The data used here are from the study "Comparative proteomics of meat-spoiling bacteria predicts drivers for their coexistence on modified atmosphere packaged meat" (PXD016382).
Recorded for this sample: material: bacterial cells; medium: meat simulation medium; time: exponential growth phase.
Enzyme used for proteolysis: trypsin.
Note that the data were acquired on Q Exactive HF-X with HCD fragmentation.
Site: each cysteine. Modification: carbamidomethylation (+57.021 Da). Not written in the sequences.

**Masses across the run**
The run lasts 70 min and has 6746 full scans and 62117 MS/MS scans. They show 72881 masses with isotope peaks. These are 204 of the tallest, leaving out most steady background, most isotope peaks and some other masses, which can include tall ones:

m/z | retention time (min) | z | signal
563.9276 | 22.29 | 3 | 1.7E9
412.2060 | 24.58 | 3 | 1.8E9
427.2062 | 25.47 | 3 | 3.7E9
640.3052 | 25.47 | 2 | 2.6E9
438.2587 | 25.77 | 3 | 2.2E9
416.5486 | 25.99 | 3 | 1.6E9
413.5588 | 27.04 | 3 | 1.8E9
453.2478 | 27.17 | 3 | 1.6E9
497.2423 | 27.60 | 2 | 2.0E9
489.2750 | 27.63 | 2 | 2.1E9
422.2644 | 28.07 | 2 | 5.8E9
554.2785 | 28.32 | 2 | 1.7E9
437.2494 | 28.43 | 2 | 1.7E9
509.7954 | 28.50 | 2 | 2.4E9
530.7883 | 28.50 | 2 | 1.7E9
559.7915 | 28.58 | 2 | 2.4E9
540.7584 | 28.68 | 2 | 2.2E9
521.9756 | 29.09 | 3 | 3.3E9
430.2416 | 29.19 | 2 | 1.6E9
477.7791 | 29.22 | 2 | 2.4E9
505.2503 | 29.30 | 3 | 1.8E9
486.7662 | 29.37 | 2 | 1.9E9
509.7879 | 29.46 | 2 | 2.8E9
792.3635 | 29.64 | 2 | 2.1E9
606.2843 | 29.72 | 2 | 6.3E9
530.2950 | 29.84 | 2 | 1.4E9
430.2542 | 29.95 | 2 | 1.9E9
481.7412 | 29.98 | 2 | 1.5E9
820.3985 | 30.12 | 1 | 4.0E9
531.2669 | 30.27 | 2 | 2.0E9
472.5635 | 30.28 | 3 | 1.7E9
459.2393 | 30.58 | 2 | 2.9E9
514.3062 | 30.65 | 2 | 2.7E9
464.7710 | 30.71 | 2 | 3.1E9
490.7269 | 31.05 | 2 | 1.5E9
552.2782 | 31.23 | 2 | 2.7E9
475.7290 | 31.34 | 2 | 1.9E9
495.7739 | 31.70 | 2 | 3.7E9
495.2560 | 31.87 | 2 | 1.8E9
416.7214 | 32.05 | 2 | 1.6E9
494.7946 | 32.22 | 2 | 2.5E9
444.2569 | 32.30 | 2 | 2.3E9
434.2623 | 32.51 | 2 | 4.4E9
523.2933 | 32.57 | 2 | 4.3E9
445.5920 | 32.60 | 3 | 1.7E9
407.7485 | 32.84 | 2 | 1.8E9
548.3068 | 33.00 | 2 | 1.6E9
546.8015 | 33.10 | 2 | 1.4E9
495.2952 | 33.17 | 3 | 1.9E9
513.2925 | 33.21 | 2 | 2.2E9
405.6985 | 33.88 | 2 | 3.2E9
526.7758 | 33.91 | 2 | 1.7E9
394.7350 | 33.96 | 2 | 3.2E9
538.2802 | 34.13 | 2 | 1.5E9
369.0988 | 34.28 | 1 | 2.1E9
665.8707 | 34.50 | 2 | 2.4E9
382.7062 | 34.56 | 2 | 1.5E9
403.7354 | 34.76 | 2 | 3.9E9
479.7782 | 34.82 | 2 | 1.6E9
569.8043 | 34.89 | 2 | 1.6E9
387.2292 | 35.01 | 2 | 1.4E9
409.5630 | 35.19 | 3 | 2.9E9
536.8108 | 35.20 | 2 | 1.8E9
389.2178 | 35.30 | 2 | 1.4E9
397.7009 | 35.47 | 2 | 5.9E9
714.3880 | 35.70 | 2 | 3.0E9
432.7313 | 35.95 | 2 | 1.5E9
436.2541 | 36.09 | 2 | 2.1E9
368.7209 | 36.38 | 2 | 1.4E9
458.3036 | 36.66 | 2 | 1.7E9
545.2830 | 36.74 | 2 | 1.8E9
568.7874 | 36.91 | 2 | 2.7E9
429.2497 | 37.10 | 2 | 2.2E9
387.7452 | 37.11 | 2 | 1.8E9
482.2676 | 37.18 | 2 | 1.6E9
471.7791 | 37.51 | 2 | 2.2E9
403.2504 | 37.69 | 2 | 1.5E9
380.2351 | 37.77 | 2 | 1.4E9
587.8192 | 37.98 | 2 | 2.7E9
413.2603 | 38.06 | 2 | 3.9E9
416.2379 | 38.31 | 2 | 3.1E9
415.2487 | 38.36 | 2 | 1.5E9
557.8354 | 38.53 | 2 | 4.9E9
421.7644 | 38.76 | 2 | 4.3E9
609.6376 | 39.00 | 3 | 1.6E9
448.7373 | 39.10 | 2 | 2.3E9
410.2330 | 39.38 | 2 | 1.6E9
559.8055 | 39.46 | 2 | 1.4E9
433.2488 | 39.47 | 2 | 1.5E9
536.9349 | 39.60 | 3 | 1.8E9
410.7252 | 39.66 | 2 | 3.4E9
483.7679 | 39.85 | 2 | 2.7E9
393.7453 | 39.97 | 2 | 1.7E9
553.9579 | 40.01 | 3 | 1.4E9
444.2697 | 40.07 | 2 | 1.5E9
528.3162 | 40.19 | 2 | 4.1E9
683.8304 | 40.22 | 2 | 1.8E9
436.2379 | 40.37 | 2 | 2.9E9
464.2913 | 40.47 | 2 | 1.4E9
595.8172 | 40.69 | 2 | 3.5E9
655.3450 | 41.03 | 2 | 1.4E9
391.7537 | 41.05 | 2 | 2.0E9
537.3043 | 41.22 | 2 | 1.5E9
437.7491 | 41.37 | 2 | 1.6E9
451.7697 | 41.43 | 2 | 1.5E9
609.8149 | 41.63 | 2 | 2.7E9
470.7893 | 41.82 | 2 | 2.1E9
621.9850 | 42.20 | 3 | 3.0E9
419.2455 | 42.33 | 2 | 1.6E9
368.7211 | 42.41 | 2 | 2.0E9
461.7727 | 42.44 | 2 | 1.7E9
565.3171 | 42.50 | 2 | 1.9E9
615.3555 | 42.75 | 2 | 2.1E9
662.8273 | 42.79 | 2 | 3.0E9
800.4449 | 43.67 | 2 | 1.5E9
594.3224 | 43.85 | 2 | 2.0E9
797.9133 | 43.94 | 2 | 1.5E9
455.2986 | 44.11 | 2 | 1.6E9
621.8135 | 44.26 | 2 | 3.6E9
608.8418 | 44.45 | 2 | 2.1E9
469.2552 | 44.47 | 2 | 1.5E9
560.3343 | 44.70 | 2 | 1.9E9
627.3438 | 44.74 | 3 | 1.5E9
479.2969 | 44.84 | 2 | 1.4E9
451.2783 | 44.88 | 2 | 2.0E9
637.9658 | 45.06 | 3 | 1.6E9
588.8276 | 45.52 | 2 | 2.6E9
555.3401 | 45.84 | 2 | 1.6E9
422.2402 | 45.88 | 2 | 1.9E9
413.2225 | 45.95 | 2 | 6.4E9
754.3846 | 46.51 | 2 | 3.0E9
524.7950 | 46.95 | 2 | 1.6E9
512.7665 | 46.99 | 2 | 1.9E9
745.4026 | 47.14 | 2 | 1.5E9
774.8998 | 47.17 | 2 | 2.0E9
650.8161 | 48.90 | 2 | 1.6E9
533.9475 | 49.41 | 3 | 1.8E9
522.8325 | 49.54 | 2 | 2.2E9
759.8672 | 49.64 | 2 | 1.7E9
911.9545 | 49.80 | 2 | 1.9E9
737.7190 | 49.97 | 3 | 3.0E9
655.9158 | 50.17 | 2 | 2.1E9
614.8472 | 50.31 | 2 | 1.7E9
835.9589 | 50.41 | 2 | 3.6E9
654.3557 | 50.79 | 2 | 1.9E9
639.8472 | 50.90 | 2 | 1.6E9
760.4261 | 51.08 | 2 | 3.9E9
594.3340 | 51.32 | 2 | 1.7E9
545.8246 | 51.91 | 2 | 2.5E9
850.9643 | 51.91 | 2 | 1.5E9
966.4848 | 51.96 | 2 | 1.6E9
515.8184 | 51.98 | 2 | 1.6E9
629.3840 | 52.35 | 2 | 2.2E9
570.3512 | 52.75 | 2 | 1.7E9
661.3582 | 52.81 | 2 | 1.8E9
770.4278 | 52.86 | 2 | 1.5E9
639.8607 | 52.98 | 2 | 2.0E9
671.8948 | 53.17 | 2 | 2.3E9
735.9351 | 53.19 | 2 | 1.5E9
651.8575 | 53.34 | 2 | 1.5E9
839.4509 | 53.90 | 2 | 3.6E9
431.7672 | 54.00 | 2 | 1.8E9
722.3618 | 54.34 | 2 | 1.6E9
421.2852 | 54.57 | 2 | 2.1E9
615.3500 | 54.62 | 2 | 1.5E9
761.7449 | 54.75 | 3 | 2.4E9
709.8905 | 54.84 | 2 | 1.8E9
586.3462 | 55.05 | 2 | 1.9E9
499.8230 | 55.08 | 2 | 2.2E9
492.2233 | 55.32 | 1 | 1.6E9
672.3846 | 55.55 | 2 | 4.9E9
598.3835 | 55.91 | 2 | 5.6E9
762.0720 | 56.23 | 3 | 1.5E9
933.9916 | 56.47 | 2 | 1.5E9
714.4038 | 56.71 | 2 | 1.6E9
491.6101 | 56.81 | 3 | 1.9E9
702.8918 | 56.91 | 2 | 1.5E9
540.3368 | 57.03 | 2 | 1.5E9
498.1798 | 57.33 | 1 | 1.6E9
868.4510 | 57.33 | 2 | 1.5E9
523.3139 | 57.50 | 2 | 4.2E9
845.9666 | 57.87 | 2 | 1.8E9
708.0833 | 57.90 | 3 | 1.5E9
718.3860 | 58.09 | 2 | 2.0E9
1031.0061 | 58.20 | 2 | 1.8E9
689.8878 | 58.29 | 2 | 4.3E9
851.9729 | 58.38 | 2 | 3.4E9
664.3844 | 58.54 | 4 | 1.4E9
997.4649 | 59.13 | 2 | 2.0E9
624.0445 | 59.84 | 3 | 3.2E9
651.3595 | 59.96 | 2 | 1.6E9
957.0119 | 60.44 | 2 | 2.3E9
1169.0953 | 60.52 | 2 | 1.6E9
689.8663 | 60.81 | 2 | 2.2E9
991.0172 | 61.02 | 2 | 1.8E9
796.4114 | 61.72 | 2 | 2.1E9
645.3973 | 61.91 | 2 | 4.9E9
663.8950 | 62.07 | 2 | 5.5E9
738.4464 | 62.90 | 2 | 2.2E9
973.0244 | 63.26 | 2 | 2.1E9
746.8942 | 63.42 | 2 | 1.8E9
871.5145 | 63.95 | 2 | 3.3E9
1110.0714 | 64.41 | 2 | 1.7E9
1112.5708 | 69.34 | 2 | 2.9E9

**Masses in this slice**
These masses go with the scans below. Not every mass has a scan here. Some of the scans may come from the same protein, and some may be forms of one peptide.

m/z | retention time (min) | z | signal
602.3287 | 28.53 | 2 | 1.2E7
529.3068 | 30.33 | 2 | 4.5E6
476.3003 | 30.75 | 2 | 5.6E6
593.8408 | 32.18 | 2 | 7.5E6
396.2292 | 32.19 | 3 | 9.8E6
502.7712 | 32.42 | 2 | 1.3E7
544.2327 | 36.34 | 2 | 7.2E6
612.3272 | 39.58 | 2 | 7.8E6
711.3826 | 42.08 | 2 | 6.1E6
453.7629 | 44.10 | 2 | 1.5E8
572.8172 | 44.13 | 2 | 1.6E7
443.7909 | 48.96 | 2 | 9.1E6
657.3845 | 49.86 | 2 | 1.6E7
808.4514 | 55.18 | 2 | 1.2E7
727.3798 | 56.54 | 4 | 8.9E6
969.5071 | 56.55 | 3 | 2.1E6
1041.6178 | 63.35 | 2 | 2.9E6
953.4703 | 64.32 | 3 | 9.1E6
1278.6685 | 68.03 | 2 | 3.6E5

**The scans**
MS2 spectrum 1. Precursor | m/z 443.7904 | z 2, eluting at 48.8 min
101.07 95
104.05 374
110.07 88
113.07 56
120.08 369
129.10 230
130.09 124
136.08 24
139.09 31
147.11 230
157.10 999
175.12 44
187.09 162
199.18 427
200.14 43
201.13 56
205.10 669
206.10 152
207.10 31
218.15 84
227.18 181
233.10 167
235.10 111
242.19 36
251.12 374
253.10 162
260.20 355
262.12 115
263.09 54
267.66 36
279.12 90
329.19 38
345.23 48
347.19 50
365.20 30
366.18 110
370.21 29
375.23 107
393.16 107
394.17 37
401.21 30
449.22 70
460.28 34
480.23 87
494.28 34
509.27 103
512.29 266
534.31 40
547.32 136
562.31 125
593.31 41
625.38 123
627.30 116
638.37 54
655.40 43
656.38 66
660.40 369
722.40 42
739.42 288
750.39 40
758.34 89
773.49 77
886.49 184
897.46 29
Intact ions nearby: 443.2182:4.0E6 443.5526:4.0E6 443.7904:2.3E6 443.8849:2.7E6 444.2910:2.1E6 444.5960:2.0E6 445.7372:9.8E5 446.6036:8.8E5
Possible identities: {"LLLSIEAK": "confident"}
Labelled peaks:
- y1-H2O, 129.10
- y1-NH3, 130.09
- y1, 147.11
- a2, 199.18
- y2-H2O, 200.14
- y2-NH3, 201.13
- y2, 218.15
- b2, 227.18
- y3-H2O, 329.19
- y3, 347.19
- SIEA internal, 401.21
- y4, 460.28
- y5, 547.32
- y6, 660.40
- y7, 773.49

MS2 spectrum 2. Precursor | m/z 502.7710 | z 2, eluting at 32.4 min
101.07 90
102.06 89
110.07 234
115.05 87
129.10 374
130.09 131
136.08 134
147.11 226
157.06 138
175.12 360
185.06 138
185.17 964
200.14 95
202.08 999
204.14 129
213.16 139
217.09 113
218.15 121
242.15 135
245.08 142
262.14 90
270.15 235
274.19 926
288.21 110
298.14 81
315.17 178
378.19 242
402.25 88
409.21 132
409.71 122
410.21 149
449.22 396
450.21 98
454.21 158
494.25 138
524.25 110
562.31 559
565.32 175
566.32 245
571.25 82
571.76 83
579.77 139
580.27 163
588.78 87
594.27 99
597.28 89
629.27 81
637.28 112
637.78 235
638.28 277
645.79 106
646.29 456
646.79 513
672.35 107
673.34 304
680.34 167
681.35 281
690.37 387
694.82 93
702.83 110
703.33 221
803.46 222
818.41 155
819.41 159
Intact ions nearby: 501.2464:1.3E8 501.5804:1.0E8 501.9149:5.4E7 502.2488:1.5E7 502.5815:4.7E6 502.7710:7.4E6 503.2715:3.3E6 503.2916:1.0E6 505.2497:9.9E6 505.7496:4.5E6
Possible identities: {"SNIQLACAK": "confident"}
Labelled peaks:
- imm. Q, 101.07
- y1-H2O, 129.10
- y1-NH3, 130.09
- y1, 147.11
- b2-NH3, 185.06
- y2-H2O, 200.14
- b2, 202.08
- y2, 218.15
- b3-NH3, 298.14
- b3, 315.17
- y3, 378.19
- y4, 449.22
- y5, 562.31
- y6-NH3, 673.34
- y6, 690.37
- y7, 803.46

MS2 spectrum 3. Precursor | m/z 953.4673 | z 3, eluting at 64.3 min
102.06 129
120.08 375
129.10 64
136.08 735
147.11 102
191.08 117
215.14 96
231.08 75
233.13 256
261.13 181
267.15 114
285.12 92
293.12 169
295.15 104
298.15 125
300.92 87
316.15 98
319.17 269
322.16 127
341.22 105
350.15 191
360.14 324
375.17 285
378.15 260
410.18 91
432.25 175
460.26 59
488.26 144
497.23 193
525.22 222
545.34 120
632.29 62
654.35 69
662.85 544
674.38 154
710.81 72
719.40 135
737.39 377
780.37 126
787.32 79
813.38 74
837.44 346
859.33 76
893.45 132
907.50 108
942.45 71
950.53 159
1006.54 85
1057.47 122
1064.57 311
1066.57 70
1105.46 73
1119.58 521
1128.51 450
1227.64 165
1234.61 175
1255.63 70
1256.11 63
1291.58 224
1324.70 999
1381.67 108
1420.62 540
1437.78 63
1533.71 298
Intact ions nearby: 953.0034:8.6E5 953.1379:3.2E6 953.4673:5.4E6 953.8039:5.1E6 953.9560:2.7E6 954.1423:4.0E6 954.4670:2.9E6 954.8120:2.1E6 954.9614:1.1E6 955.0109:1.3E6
Possible identities: {"DSIFVNHEDAYELPYNLYEIIGDK as its M+1 isotope": "confident"}
Labelled peaks:
- imm. E, 102.06
- imm. F, 120.08
- y1-H2O, 129.10
- imm. Y, 136.08
- y1, 147.11
- PY-CO internal, 233.13
- PY internal, 261.13
- YE internal, 293.12
- b3-H2O, 298.15
- b3, 316.15
- y3, 319.17
- PYN internal, 375.17
- y4, 432.25
- LPYN internal, 488.26
- y5, 545.34
- y11^2, 662.85
- y6, 674.38
- b12^2, 710.81
- y12^2, 719.40
- PYNLYE internal, 780.37
- y7, 837.44
- b8, 942.45
- y8, 950.53
- b9, 1057.47
- y9, 1064.57
- b10, 1128.51
- y10, 1227.64
- b11, 1291.58
- y11, 1324.70
- b12, 1420.62
- y12, 1437.78
- b13, 1533.71

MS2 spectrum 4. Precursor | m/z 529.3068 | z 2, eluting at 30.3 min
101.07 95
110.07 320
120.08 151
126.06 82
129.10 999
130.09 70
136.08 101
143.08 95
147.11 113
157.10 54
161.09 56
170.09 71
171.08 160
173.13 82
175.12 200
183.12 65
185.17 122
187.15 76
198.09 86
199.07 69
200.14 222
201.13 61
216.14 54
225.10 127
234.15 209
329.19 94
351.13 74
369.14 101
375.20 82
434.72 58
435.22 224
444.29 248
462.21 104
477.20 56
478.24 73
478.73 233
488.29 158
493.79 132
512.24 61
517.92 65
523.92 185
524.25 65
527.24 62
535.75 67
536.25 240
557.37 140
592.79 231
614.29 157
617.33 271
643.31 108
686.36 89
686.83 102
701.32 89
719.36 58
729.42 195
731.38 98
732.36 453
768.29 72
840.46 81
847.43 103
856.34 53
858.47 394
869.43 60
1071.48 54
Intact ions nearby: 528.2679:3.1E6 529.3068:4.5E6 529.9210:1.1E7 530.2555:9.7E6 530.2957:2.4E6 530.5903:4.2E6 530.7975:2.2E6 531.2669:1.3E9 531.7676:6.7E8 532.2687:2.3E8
Possible identities: {"AKEGDLPISK": "confident"}
Labelled peaks:
- y1-H2O, 129.10
- y1-NH3, 130.09
- y1, 147.11
- b2-NH3, 183.12
- b2, 200.14
- y2-H2O, 216.14
- y2, 234.15
- b3, 329.19
- y4, 444.29
- y9^2, 493.79
- y5, 557.37
- y7, 729.42
- y8-H2O, 840.46
- y8, 858.47
Likely also present: QSSTLDSHNELAER [z=3] - y1 175.12, y3 375.20, y4 488.29, y5 617.33, y6 731.38

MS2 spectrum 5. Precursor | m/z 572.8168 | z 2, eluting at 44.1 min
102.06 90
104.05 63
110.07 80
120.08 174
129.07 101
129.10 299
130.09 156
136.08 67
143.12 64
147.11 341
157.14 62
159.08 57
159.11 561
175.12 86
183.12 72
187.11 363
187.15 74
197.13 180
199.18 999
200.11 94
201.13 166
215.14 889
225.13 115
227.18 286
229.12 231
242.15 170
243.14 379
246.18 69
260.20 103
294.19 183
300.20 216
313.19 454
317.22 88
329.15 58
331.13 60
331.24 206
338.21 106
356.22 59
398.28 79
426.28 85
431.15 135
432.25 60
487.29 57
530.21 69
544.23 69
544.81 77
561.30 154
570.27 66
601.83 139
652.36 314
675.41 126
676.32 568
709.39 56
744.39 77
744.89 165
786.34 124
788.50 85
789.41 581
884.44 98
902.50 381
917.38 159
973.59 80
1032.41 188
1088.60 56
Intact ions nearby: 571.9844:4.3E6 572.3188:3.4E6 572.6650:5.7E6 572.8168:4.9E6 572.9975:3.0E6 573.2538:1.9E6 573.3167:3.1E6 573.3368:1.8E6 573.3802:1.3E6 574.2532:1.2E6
Possible identities: {"EIIIDEDAVK": "confident"}
Labelled peaks:
- a1, 102.06
- y1-H2O, 129.10
- y1-NH3, 130.09
- y1, 147.11
- a2, 215.14
- b2-H2O, 225.13
- b2, 243.14
- y2, 246.18
- y3-NH3, 300.20
- y3, 317.22
- b3-H2O, 338.21
- b3, 356.22
- DEDA internal, 431.15
- y4, 432.25
- y5, 561.30
- y6, 676.32
- y7, 789.41
- y8, 902.50
Likely also present: IDMSEYMEK [z=2] - b2 229.12, y4 570.27, y6 786.34, y7 917.38, y8 1032.41

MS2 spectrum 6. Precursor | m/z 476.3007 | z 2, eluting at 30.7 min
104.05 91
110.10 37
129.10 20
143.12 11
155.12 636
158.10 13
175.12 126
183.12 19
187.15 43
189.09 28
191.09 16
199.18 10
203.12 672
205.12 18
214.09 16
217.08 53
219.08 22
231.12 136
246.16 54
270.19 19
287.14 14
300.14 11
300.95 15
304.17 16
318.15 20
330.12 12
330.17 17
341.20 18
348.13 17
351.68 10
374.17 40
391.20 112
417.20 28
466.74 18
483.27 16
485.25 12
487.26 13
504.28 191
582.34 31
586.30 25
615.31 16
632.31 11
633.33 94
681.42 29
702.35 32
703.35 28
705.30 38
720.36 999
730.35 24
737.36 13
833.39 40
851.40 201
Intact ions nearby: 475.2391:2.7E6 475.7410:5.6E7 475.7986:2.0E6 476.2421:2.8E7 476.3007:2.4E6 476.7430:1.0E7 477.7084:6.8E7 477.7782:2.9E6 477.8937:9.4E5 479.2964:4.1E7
Possible identities: {"VGIVVAAHGK as its M+1 isotope": "tentative"}
Labelled peaks:
- a2, 129.10
- b3, 270.19
- y3, 341.20
- y5, 483.27
- y6, 582.34
- y7, 681.42

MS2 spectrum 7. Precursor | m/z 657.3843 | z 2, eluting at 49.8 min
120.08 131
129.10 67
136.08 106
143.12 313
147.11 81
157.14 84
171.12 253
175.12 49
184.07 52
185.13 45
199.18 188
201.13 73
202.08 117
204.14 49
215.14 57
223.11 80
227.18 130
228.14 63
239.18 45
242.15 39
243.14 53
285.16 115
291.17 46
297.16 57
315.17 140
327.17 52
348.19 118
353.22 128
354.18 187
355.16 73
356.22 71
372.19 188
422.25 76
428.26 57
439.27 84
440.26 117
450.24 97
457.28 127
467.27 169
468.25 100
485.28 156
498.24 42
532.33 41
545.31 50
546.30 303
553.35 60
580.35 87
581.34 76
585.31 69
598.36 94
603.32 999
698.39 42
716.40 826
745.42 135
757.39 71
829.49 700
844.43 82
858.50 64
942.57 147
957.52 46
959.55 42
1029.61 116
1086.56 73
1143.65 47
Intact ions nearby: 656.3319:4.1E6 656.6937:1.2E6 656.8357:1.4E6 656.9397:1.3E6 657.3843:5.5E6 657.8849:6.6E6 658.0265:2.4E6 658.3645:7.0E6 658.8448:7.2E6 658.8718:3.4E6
Possible identities: {"GLNSLIIGPTGSGK": "confident"}
Labelled peaks:
- y1-H2O, 129.10
- a2, 143.12
- y1, 147.11
- b2, 171.12
- NS-H2O internal, 184.07
- LI-CO internal, 199.18
- SL internal, 201.13
- NS internal, 202.08
- y2, 204.14
- LI internal, 227.18
- LN internal, 228.14
- b3, 285.16
- y3, 291.17
- LNS-H2O internal, 297.16
- LNS internal, 315.17
- y4, 348.19
- b4-H2O, 354.18
- b4-NH3, 355.16
- b4, 372.19
- LNSL internal, 428.26
- a5, 457.28
- b5-H2O, 467.27
- b5-NH3, 468.25
- b5, 485.28
- y6, 546.30
- b6-H2O, 580.35
- b6-NH3, 581.34
- y7-H2O, 585.31
- b6, 598.36
- y7, 603.32
- y8-H2O, 698.39
- y8, 716.40
- y9, 829.49
- y10, 942.57
- y11, 1029.61
- y12, 1143.65

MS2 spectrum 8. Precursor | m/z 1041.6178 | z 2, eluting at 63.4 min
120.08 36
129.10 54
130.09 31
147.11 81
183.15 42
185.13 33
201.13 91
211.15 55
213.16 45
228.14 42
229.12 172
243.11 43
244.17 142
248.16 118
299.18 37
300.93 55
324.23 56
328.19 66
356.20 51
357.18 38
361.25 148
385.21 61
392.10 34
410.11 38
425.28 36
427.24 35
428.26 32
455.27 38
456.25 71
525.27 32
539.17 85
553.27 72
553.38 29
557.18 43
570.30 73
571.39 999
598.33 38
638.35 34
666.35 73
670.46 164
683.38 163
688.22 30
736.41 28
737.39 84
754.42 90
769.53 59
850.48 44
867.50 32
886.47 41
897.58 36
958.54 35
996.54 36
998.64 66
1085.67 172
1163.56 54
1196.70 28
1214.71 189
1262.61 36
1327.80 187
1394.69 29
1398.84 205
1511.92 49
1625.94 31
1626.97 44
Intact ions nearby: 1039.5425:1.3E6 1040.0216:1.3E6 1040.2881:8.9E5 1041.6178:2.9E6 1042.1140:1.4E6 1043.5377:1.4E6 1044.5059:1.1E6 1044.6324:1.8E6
Possible identities: {"DLVGANLALESTQVVPILTK as its M+1 isotope": "confident"}
Labelled peaks:
- y1-H2O, 129.10
- y1-NH3, 130.09
- y1, 147.11
- PI-CO internal, 183.15
- LA internal, 185.13
- a2, 201.13
- PI internal, 211.15
- LV internal, 213.16
- NL internal, 228.14
- b2, 229.12
- GAN internal, 243.11
- y2, 248.16
- ANL internal, 299.18
- PIL internal, 324.23
- b3, 328.19
- GANL internal, 356.20
- y3, 361.25
- b4, 385.21
- PILT internal, 425.28
- a5, 428.26
- b5, 456.25
- b6-NH3, 553.27
- y5-H2O, 553.38
- b6, 570.30
- y5, 571.39
- b7-NH3, 666.35
- y6, 670.46
- b7, 683.38
- b8-H2O, 736.41
- b8-NH3, 737.39
- b8, 754.42
- y7, 769.53
- b9-NH3, 850.48
- b9, 867.50
- y8, 897.58
- b10, 996.54
- y9, 998.64
- y10, 1085.67
- y11-H2O, 1196.70
- y11, 1214.71
- y12, 1327.80
- y13, 1398.84
- y14, 1511.92

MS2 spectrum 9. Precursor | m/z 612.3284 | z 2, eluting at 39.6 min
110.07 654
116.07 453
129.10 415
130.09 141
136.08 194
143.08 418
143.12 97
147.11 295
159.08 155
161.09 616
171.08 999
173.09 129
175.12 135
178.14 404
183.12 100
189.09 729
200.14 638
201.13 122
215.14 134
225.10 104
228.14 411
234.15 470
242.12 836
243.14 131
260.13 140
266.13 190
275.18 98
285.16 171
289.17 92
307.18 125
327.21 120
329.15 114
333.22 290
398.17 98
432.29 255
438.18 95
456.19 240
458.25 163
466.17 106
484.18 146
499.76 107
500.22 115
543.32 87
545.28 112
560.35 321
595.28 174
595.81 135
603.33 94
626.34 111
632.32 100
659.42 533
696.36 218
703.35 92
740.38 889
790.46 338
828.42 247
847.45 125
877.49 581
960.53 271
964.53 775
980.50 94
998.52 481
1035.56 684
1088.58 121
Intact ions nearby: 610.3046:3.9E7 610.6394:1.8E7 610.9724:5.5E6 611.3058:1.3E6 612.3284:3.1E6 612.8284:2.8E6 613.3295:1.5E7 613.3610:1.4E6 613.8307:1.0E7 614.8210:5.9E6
Possible identities: {"STASSMVQVVSK": "confident"}
Labelled peaks:
- y1-H2O, 129.10
- y1-NH3, 130.09
- y1, 147.11
- AS internal, 159.08
- a2, 161.09
- b2-H2O, 171.08
- TA internal, 173.09
- b2, 189.09
- VQ-CO internal, 200.14
- VQ internal, 228.14
- y2, 234.15
- b3-H2O, 242.12
- b3, 260.13
- VQV internal, 327.21
- b4-H2O, 329.15
- y3, 333.22
- y4, 432.29
- y5-NH3, 543.32
- y5, 560.35
- p-H2O^2, 603.33
- y6, 659.42
- y7, 790.46
- y8, 877.49
- y9, 964.53
- y10, 1035.56

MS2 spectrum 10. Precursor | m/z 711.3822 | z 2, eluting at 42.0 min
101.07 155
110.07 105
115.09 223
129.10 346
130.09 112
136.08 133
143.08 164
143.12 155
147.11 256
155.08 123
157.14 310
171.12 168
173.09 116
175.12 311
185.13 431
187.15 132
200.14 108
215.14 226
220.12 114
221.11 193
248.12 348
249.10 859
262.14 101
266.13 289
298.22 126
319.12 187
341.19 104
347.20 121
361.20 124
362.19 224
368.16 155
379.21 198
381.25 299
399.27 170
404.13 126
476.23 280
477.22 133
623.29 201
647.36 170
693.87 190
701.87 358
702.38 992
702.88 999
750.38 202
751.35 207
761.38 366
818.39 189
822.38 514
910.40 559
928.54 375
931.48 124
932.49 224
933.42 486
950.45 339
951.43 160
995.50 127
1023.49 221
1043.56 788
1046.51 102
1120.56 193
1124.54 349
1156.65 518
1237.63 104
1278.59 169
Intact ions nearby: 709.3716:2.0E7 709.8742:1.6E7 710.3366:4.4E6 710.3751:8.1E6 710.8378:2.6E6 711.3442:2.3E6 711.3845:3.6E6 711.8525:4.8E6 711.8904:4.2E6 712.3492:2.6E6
Possible identities: {"AIITICSTGEGTAK": "confident"}
Labelled peaks:
- y1-H2O, 129.10
- y1-NH3, 130.09
- y1, 147.11
- a2, 157.14
- b2, 185.13
- y2-H2O, 200.14
- b3, 298.22
- b4-H2O, 381.25
- b4, 399.27
- y8, 750.38
- y9, 910.40
- y10, 1023.49
- y11, 1124.54
- y12, 1237.63
Likely also present: ATEGLQAQFGEDR [z=2] - b2 173.09, y1 175.12, y5 623.29, y7 822.38, y8 950.45, y10 1120.56

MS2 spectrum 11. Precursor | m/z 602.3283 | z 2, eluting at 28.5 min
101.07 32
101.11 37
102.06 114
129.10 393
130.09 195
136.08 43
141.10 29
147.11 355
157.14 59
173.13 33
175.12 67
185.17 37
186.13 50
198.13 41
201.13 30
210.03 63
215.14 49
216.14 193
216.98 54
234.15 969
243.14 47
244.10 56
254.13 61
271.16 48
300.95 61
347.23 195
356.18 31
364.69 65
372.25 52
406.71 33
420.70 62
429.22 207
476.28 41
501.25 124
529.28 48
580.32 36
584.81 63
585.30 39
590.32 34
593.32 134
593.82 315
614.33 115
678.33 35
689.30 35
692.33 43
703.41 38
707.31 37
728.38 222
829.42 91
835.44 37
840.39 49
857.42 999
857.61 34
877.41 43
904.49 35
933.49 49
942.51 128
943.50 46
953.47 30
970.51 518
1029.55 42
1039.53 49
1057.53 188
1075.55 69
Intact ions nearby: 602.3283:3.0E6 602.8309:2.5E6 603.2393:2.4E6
Possible identities: {"NRTELNEISK": "confident"}
Labelled peaks:
- imm. K, 101.11
- imm. E, 102.06
- y1-H2O, 129.10
- y1-NH3, 130.09
- y1, 147.11
- IS-CO internal, 173.13
- IS internal, 201.13
- EL-CO internal, 215.14
- y2-H2O, 216.14
- y2, 234.15
- EL internal, 243.14
- NE internal, 244.10
- b2-NH3, 254.13
- b2, 271.16
- y3, 347.23
- b6-NH3^2, 356.18
- b6^2, 364.69
- b7-NH3^2, 420.70
- b7^2, 429.22
- y4, 476.28
- b4, 501.25
- b9^2, 529.28
- y5, 590.32
- p-H2O^2, 593.32
- p-NH3^2, 593.82
- b5, 614.33
- y6, 703.41
- b6, 728.38
- a7, 829.42
- b7-NH3, 840.39
- b7, 857.42
- y8, 933.49
- a8, 942.51
- b8, 970.51
- a9, 1029.55
- b9-H2O, 1039.53
- b9, 1057.53

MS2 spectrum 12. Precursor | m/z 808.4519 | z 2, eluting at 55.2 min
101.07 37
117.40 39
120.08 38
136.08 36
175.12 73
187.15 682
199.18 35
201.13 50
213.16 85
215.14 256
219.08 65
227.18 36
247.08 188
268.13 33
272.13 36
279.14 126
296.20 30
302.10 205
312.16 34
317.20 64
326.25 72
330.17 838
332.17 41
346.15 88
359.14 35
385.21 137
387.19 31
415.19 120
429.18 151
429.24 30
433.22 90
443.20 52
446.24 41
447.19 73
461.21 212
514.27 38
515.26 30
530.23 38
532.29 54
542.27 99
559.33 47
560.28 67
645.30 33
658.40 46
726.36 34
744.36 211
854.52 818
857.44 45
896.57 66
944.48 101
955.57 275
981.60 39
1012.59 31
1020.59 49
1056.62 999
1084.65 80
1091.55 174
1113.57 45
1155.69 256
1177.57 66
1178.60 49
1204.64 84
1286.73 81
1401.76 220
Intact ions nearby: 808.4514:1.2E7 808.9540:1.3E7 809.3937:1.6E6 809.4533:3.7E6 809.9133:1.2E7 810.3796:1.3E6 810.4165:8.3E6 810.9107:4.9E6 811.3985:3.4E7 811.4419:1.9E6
Possible identities: {"TIDMVTTPVVLEAAR": "confident"}
Labelled peaks:
- y1, 175.12
- a2, 187.15
- VT internal, 201.13
- VL internal, 213.16
- b2, 215.14
- DM-CO internal, 219.08
- DM internal, 247.08
- EAA internal, 272.13
- PVV internal, 296.20
- b3-H2O, 312.16
- y3, 317.20
- b3, 330.17
- MVT internal, 332.17
- DMV internal, 346.15
- LEAA internal, 385.21
- a4, 433.22
- b4-H2O, 443.20
- y4, 446.24
- DMVT internal, 447.19
- b4, 461.21
- b5-H2O, 542.27
- y5, 559.33
- y6, 658.40
- b7-H2O, 744.36
- y8, 854.52
- y9, 955.57
- y10, 1056.62
- y11, 1155.69
- y12, 1286.73
- y13, 1401.76

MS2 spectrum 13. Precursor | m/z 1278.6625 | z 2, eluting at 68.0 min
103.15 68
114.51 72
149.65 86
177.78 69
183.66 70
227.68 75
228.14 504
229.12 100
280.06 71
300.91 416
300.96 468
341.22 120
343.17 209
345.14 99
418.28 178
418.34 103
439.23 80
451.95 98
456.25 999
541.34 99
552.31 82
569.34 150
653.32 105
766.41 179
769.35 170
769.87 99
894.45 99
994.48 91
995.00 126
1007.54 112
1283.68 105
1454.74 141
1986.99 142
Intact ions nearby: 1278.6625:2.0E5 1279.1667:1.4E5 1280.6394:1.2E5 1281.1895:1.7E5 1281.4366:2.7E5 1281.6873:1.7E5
Possible identities: {"LNIDIPEAENYYILQIFETEK as its M+1 isotope": "leaning", "LNIDIPEAEN[+0.9840]YYILQIFETEK": "doubtful"}
Labelled peaks for the first candidate:
- b2, 228.14
- ID internal, 229.12
- b3, 341.22
- NID internal, 343.17
- b4-NH3, 439.23
- b4, 456.25
- a5, 541.34
- b5-NH3, 552.31
- b5, 569.34
- y5, 653.32
- y6, 766.41
- y7, 894.45
- y8, 1007.54
- y10, 1283.68
- y16, 1986.99

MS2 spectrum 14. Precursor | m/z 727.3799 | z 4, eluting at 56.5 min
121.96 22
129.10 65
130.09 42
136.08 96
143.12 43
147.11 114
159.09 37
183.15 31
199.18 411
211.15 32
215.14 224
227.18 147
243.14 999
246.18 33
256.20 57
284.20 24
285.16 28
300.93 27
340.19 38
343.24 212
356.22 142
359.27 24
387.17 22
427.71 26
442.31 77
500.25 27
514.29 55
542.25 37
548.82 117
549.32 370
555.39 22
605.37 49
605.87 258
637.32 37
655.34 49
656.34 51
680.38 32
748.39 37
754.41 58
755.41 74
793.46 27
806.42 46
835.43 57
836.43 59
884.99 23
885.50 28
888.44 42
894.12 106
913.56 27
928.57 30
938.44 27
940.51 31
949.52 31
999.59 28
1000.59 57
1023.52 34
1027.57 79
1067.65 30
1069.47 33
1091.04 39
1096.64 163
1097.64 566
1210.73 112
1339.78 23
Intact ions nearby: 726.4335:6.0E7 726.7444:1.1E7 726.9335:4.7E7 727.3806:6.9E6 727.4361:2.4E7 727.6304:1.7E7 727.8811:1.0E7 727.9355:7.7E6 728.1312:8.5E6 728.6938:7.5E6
Possible identities: {"LLSANNIHSVDMPLEMNPHTAFDLVK": "fairly confident"}
Labelled peaks:
- y1-H2O, 129.10
- y1-NH3, 130.09
- y1, 147.11
- a2, 199.18
- b2, 227.18
- y2, 246.18
- y3, 359.27
- y9^2, 514.29
- y7, 793.46
- y14^2, 806.42
- y24^3, 894.12
- y9, 1027.57
- y19^2, 1091.04

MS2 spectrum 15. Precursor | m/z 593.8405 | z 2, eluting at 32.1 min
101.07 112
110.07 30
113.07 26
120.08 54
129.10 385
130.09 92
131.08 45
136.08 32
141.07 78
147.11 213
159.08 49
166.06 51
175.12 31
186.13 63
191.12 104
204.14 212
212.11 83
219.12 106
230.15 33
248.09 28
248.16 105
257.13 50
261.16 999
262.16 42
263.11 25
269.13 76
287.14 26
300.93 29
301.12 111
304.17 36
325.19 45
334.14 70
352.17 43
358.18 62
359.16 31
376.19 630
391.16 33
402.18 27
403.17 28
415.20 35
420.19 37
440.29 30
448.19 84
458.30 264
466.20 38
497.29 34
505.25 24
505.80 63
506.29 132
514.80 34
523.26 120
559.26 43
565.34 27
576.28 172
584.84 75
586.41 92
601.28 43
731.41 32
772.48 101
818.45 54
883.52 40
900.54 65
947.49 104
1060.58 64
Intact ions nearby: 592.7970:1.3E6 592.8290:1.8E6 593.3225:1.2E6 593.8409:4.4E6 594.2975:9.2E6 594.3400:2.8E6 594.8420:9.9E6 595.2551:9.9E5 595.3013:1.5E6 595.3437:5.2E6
Possible identities: {"GTQQWKPLTK": "confident"}
Labelled peaks:
- imm. Q, 101.07
- y1-H2O, 129.10
- y1-NH3, 130.09
- a2, 131.08
- b2-H2O, 141.07
- y1, 147.11
- b2, 159.08
- y2-H2O, 230.15
- y2, 248.16
- b3-H2O, 269.13
- b3, 287.14
- TQQ internal, 358.18
- b4, 415.20
- y4-H2O, 440.29
- y4, 458.30
- y8-H2O^2, 505.80
- y8-NH3^2, 506.29
- y8^2, 514.80
- y9^2, 565.34
- p-H2O^2, 584.84
- b5, 601.28
- y6, 772.48
- y7-NH3, 883.52
- y7, 900.54

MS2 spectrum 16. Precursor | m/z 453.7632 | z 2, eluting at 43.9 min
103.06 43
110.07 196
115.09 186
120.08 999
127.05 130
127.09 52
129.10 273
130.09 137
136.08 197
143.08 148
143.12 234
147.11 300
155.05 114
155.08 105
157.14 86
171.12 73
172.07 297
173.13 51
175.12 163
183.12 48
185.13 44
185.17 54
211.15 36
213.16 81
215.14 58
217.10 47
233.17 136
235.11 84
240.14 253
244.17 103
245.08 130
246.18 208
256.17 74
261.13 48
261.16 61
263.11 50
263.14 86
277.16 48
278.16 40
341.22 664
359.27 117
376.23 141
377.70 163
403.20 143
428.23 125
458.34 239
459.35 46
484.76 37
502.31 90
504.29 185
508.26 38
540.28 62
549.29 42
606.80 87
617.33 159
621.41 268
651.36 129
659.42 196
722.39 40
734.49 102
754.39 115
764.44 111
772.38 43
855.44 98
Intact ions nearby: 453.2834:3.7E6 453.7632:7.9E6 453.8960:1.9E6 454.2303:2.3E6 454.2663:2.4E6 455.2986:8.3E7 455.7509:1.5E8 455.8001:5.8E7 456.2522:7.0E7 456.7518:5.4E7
Possible identities: {"AALFYPPK": "confident"}
Labelled peaks:
- a2, 115.09
- imm. F, 120.08
- y1-H2O, 129.10
- y1-NH3, 130.09
- imm. Y, 136.08
- b2, 143.08
- y1, 147.11
- y2, 244.17
- b3, 256.17
- y3, 341.22
- y4, 504.29
- y5, 651.36
- y6, 764.44
Likely also present: GNIYVIVK [z=2] - b2 172.07, y2 246.18, y3 359.27, y4 458.34, y5 621.41, y6 734.49

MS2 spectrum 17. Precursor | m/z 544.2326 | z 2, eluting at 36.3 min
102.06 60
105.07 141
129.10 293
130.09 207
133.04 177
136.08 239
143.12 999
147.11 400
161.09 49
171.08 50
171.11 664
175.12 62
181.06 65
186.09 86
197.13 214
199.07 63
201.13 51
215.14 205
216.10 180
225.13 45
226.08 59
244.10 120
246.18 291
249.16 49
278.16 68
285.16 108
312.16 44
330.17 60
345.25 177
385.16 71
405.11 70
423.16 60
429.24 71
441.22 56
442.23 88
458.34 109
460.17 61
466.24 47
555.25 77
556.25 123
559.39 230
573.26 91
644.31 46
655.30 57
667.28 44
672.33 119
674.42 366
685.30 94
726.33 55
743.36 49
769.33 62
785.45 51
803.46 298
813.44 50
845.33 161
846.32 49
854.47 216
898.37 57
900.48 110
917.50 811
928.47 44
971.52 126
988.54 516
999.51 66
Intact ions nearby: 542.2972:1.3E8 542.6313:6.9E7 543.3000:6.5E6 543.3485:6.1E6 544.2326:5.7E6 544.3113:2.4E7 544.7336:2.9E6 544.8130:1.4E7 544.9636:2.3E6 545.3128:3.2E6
Possible identities: {"ELCEDYMK": "confident"}
Labelled peaks:
- a1, 102.06
- y1-H2O, 129.10
- y1-NH3, 130.09
- imm. C(cam), 133.04
- imm. Y, 136.08
- y1, 147.11
- a2, 215.14
- b2-H2O, 225.13
- y2, 278.16
- b3-H2O, 385.16
- y6^2, 423.16
- y3, 441.22
- y4, 556.25
- y5-H2O, 667.28
- y5, 685.30
- y6, 845.33
Likely also present: VANEDTLVVK [z=2] - b2 171.11, y2 246.18, b3 285.16, y3 345.25, y4 458.34, y5 559.39, y6 674.42, b7 743.36, y7 803.46, y8 917.50, y9 988.54

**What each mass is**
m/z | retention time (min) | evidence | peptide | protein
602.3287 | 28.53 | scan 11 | NRTELNEISK | Transcription antiterminator BglG (A0A7Z8G743)
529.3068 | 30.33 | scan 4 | AKEGDLPISK | Transcription antiterminator BglG (A0A7Z8G743)
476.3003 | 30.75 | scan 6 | VGIVVAAHGK as its M+1 isotope (uncertain) | Transcription antiterminator BglG (A0A7Z8G743), if the peptide is right
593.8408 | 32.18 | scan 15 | GTQQWKPLTK | Transcription antiterminator BglG (A0A7Z8G743)
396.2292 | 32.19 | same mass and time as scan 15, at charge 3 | GTQQWKPLTK | Transcription antiterminator BglG (A0A7Z8G743)
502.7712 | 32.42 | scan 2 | SNIQLACAK | Transcription antiterminator BglG (A0A7Z8G743)
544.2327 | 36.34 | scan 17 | ELCEDYMK | Transcription antiterminator BglG (A0A7Z8G743)
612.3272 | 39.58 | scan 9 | STASSMVQVVSK | Transcription antiterminator BglG (A0A7Z8G743)
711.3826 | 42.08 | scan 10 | AIITICSTGEGTAK | Transcription antiterminator BglG (A0A7Z8G743)
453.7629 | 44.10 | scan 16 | AALFYPPK | Transcription antiterminator BglG (A0A7Z8G743)
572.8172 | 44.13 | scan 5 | EIIIDEDAVK | Transcription antiterminator BglG (A0A7Z8G743)
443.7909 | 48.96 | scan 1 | LLLSIEAK | Transcription antiterminator BglG (A0A7Z8G743)
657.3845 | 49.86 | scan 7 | GLNSLIIGPTGSGK | Transcription antiterminator BglG (A0A7Z8G743)
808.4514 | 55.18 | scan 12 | TIDMVTTPVVLEAAR | Transcription antiterminator BglG (A0A7Z8G743)
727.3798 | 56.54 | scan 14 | LLSANNIHSVDMPLEMNPHTAFDLVK | Transcription antiterminator BglG (A0A7Z8G743)
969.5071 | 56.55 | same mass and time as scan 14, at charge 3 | LLSANNIHSVDMPLEMNPHTAFDLVK | Transcription antiterminator BglG (A0A7Z8G743)
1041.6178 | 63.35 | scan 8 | DLVGANLALESTQVVPILTK as its M+1 isotope | Transcription antiterminator BglG (A0A7Z8G743)
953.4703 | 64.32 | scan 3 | DSIFVNHEDAYELPYNLYEIIGDK as its M+1 isotope | Transcription antiterminator BglG (A0A7Z8G743)
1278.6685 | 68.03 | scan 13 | LNIDIPEAENYYILQIFETEK as its M+1 isotope (uncertain) | Transcription antiterminator BglG (A0A7Z8G743)

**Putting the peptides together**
- Scans 1, 2, 3, 4, 5, 7, 8, 9, 10, 11, 12, 13, 14, 15, 16 and 17: 16 peptides of Transcription antiterminator BglG (CKN69_00585, A0A7Z8G743). These scans cover residues 72-81, 131-152, 305-312, 317-326, 342-350, 383-392, 404-427, 516-525, 592-629, 667-681, 727-740, 813-840 and 923-943 of its 945 residues. Scan 6 may belong here too.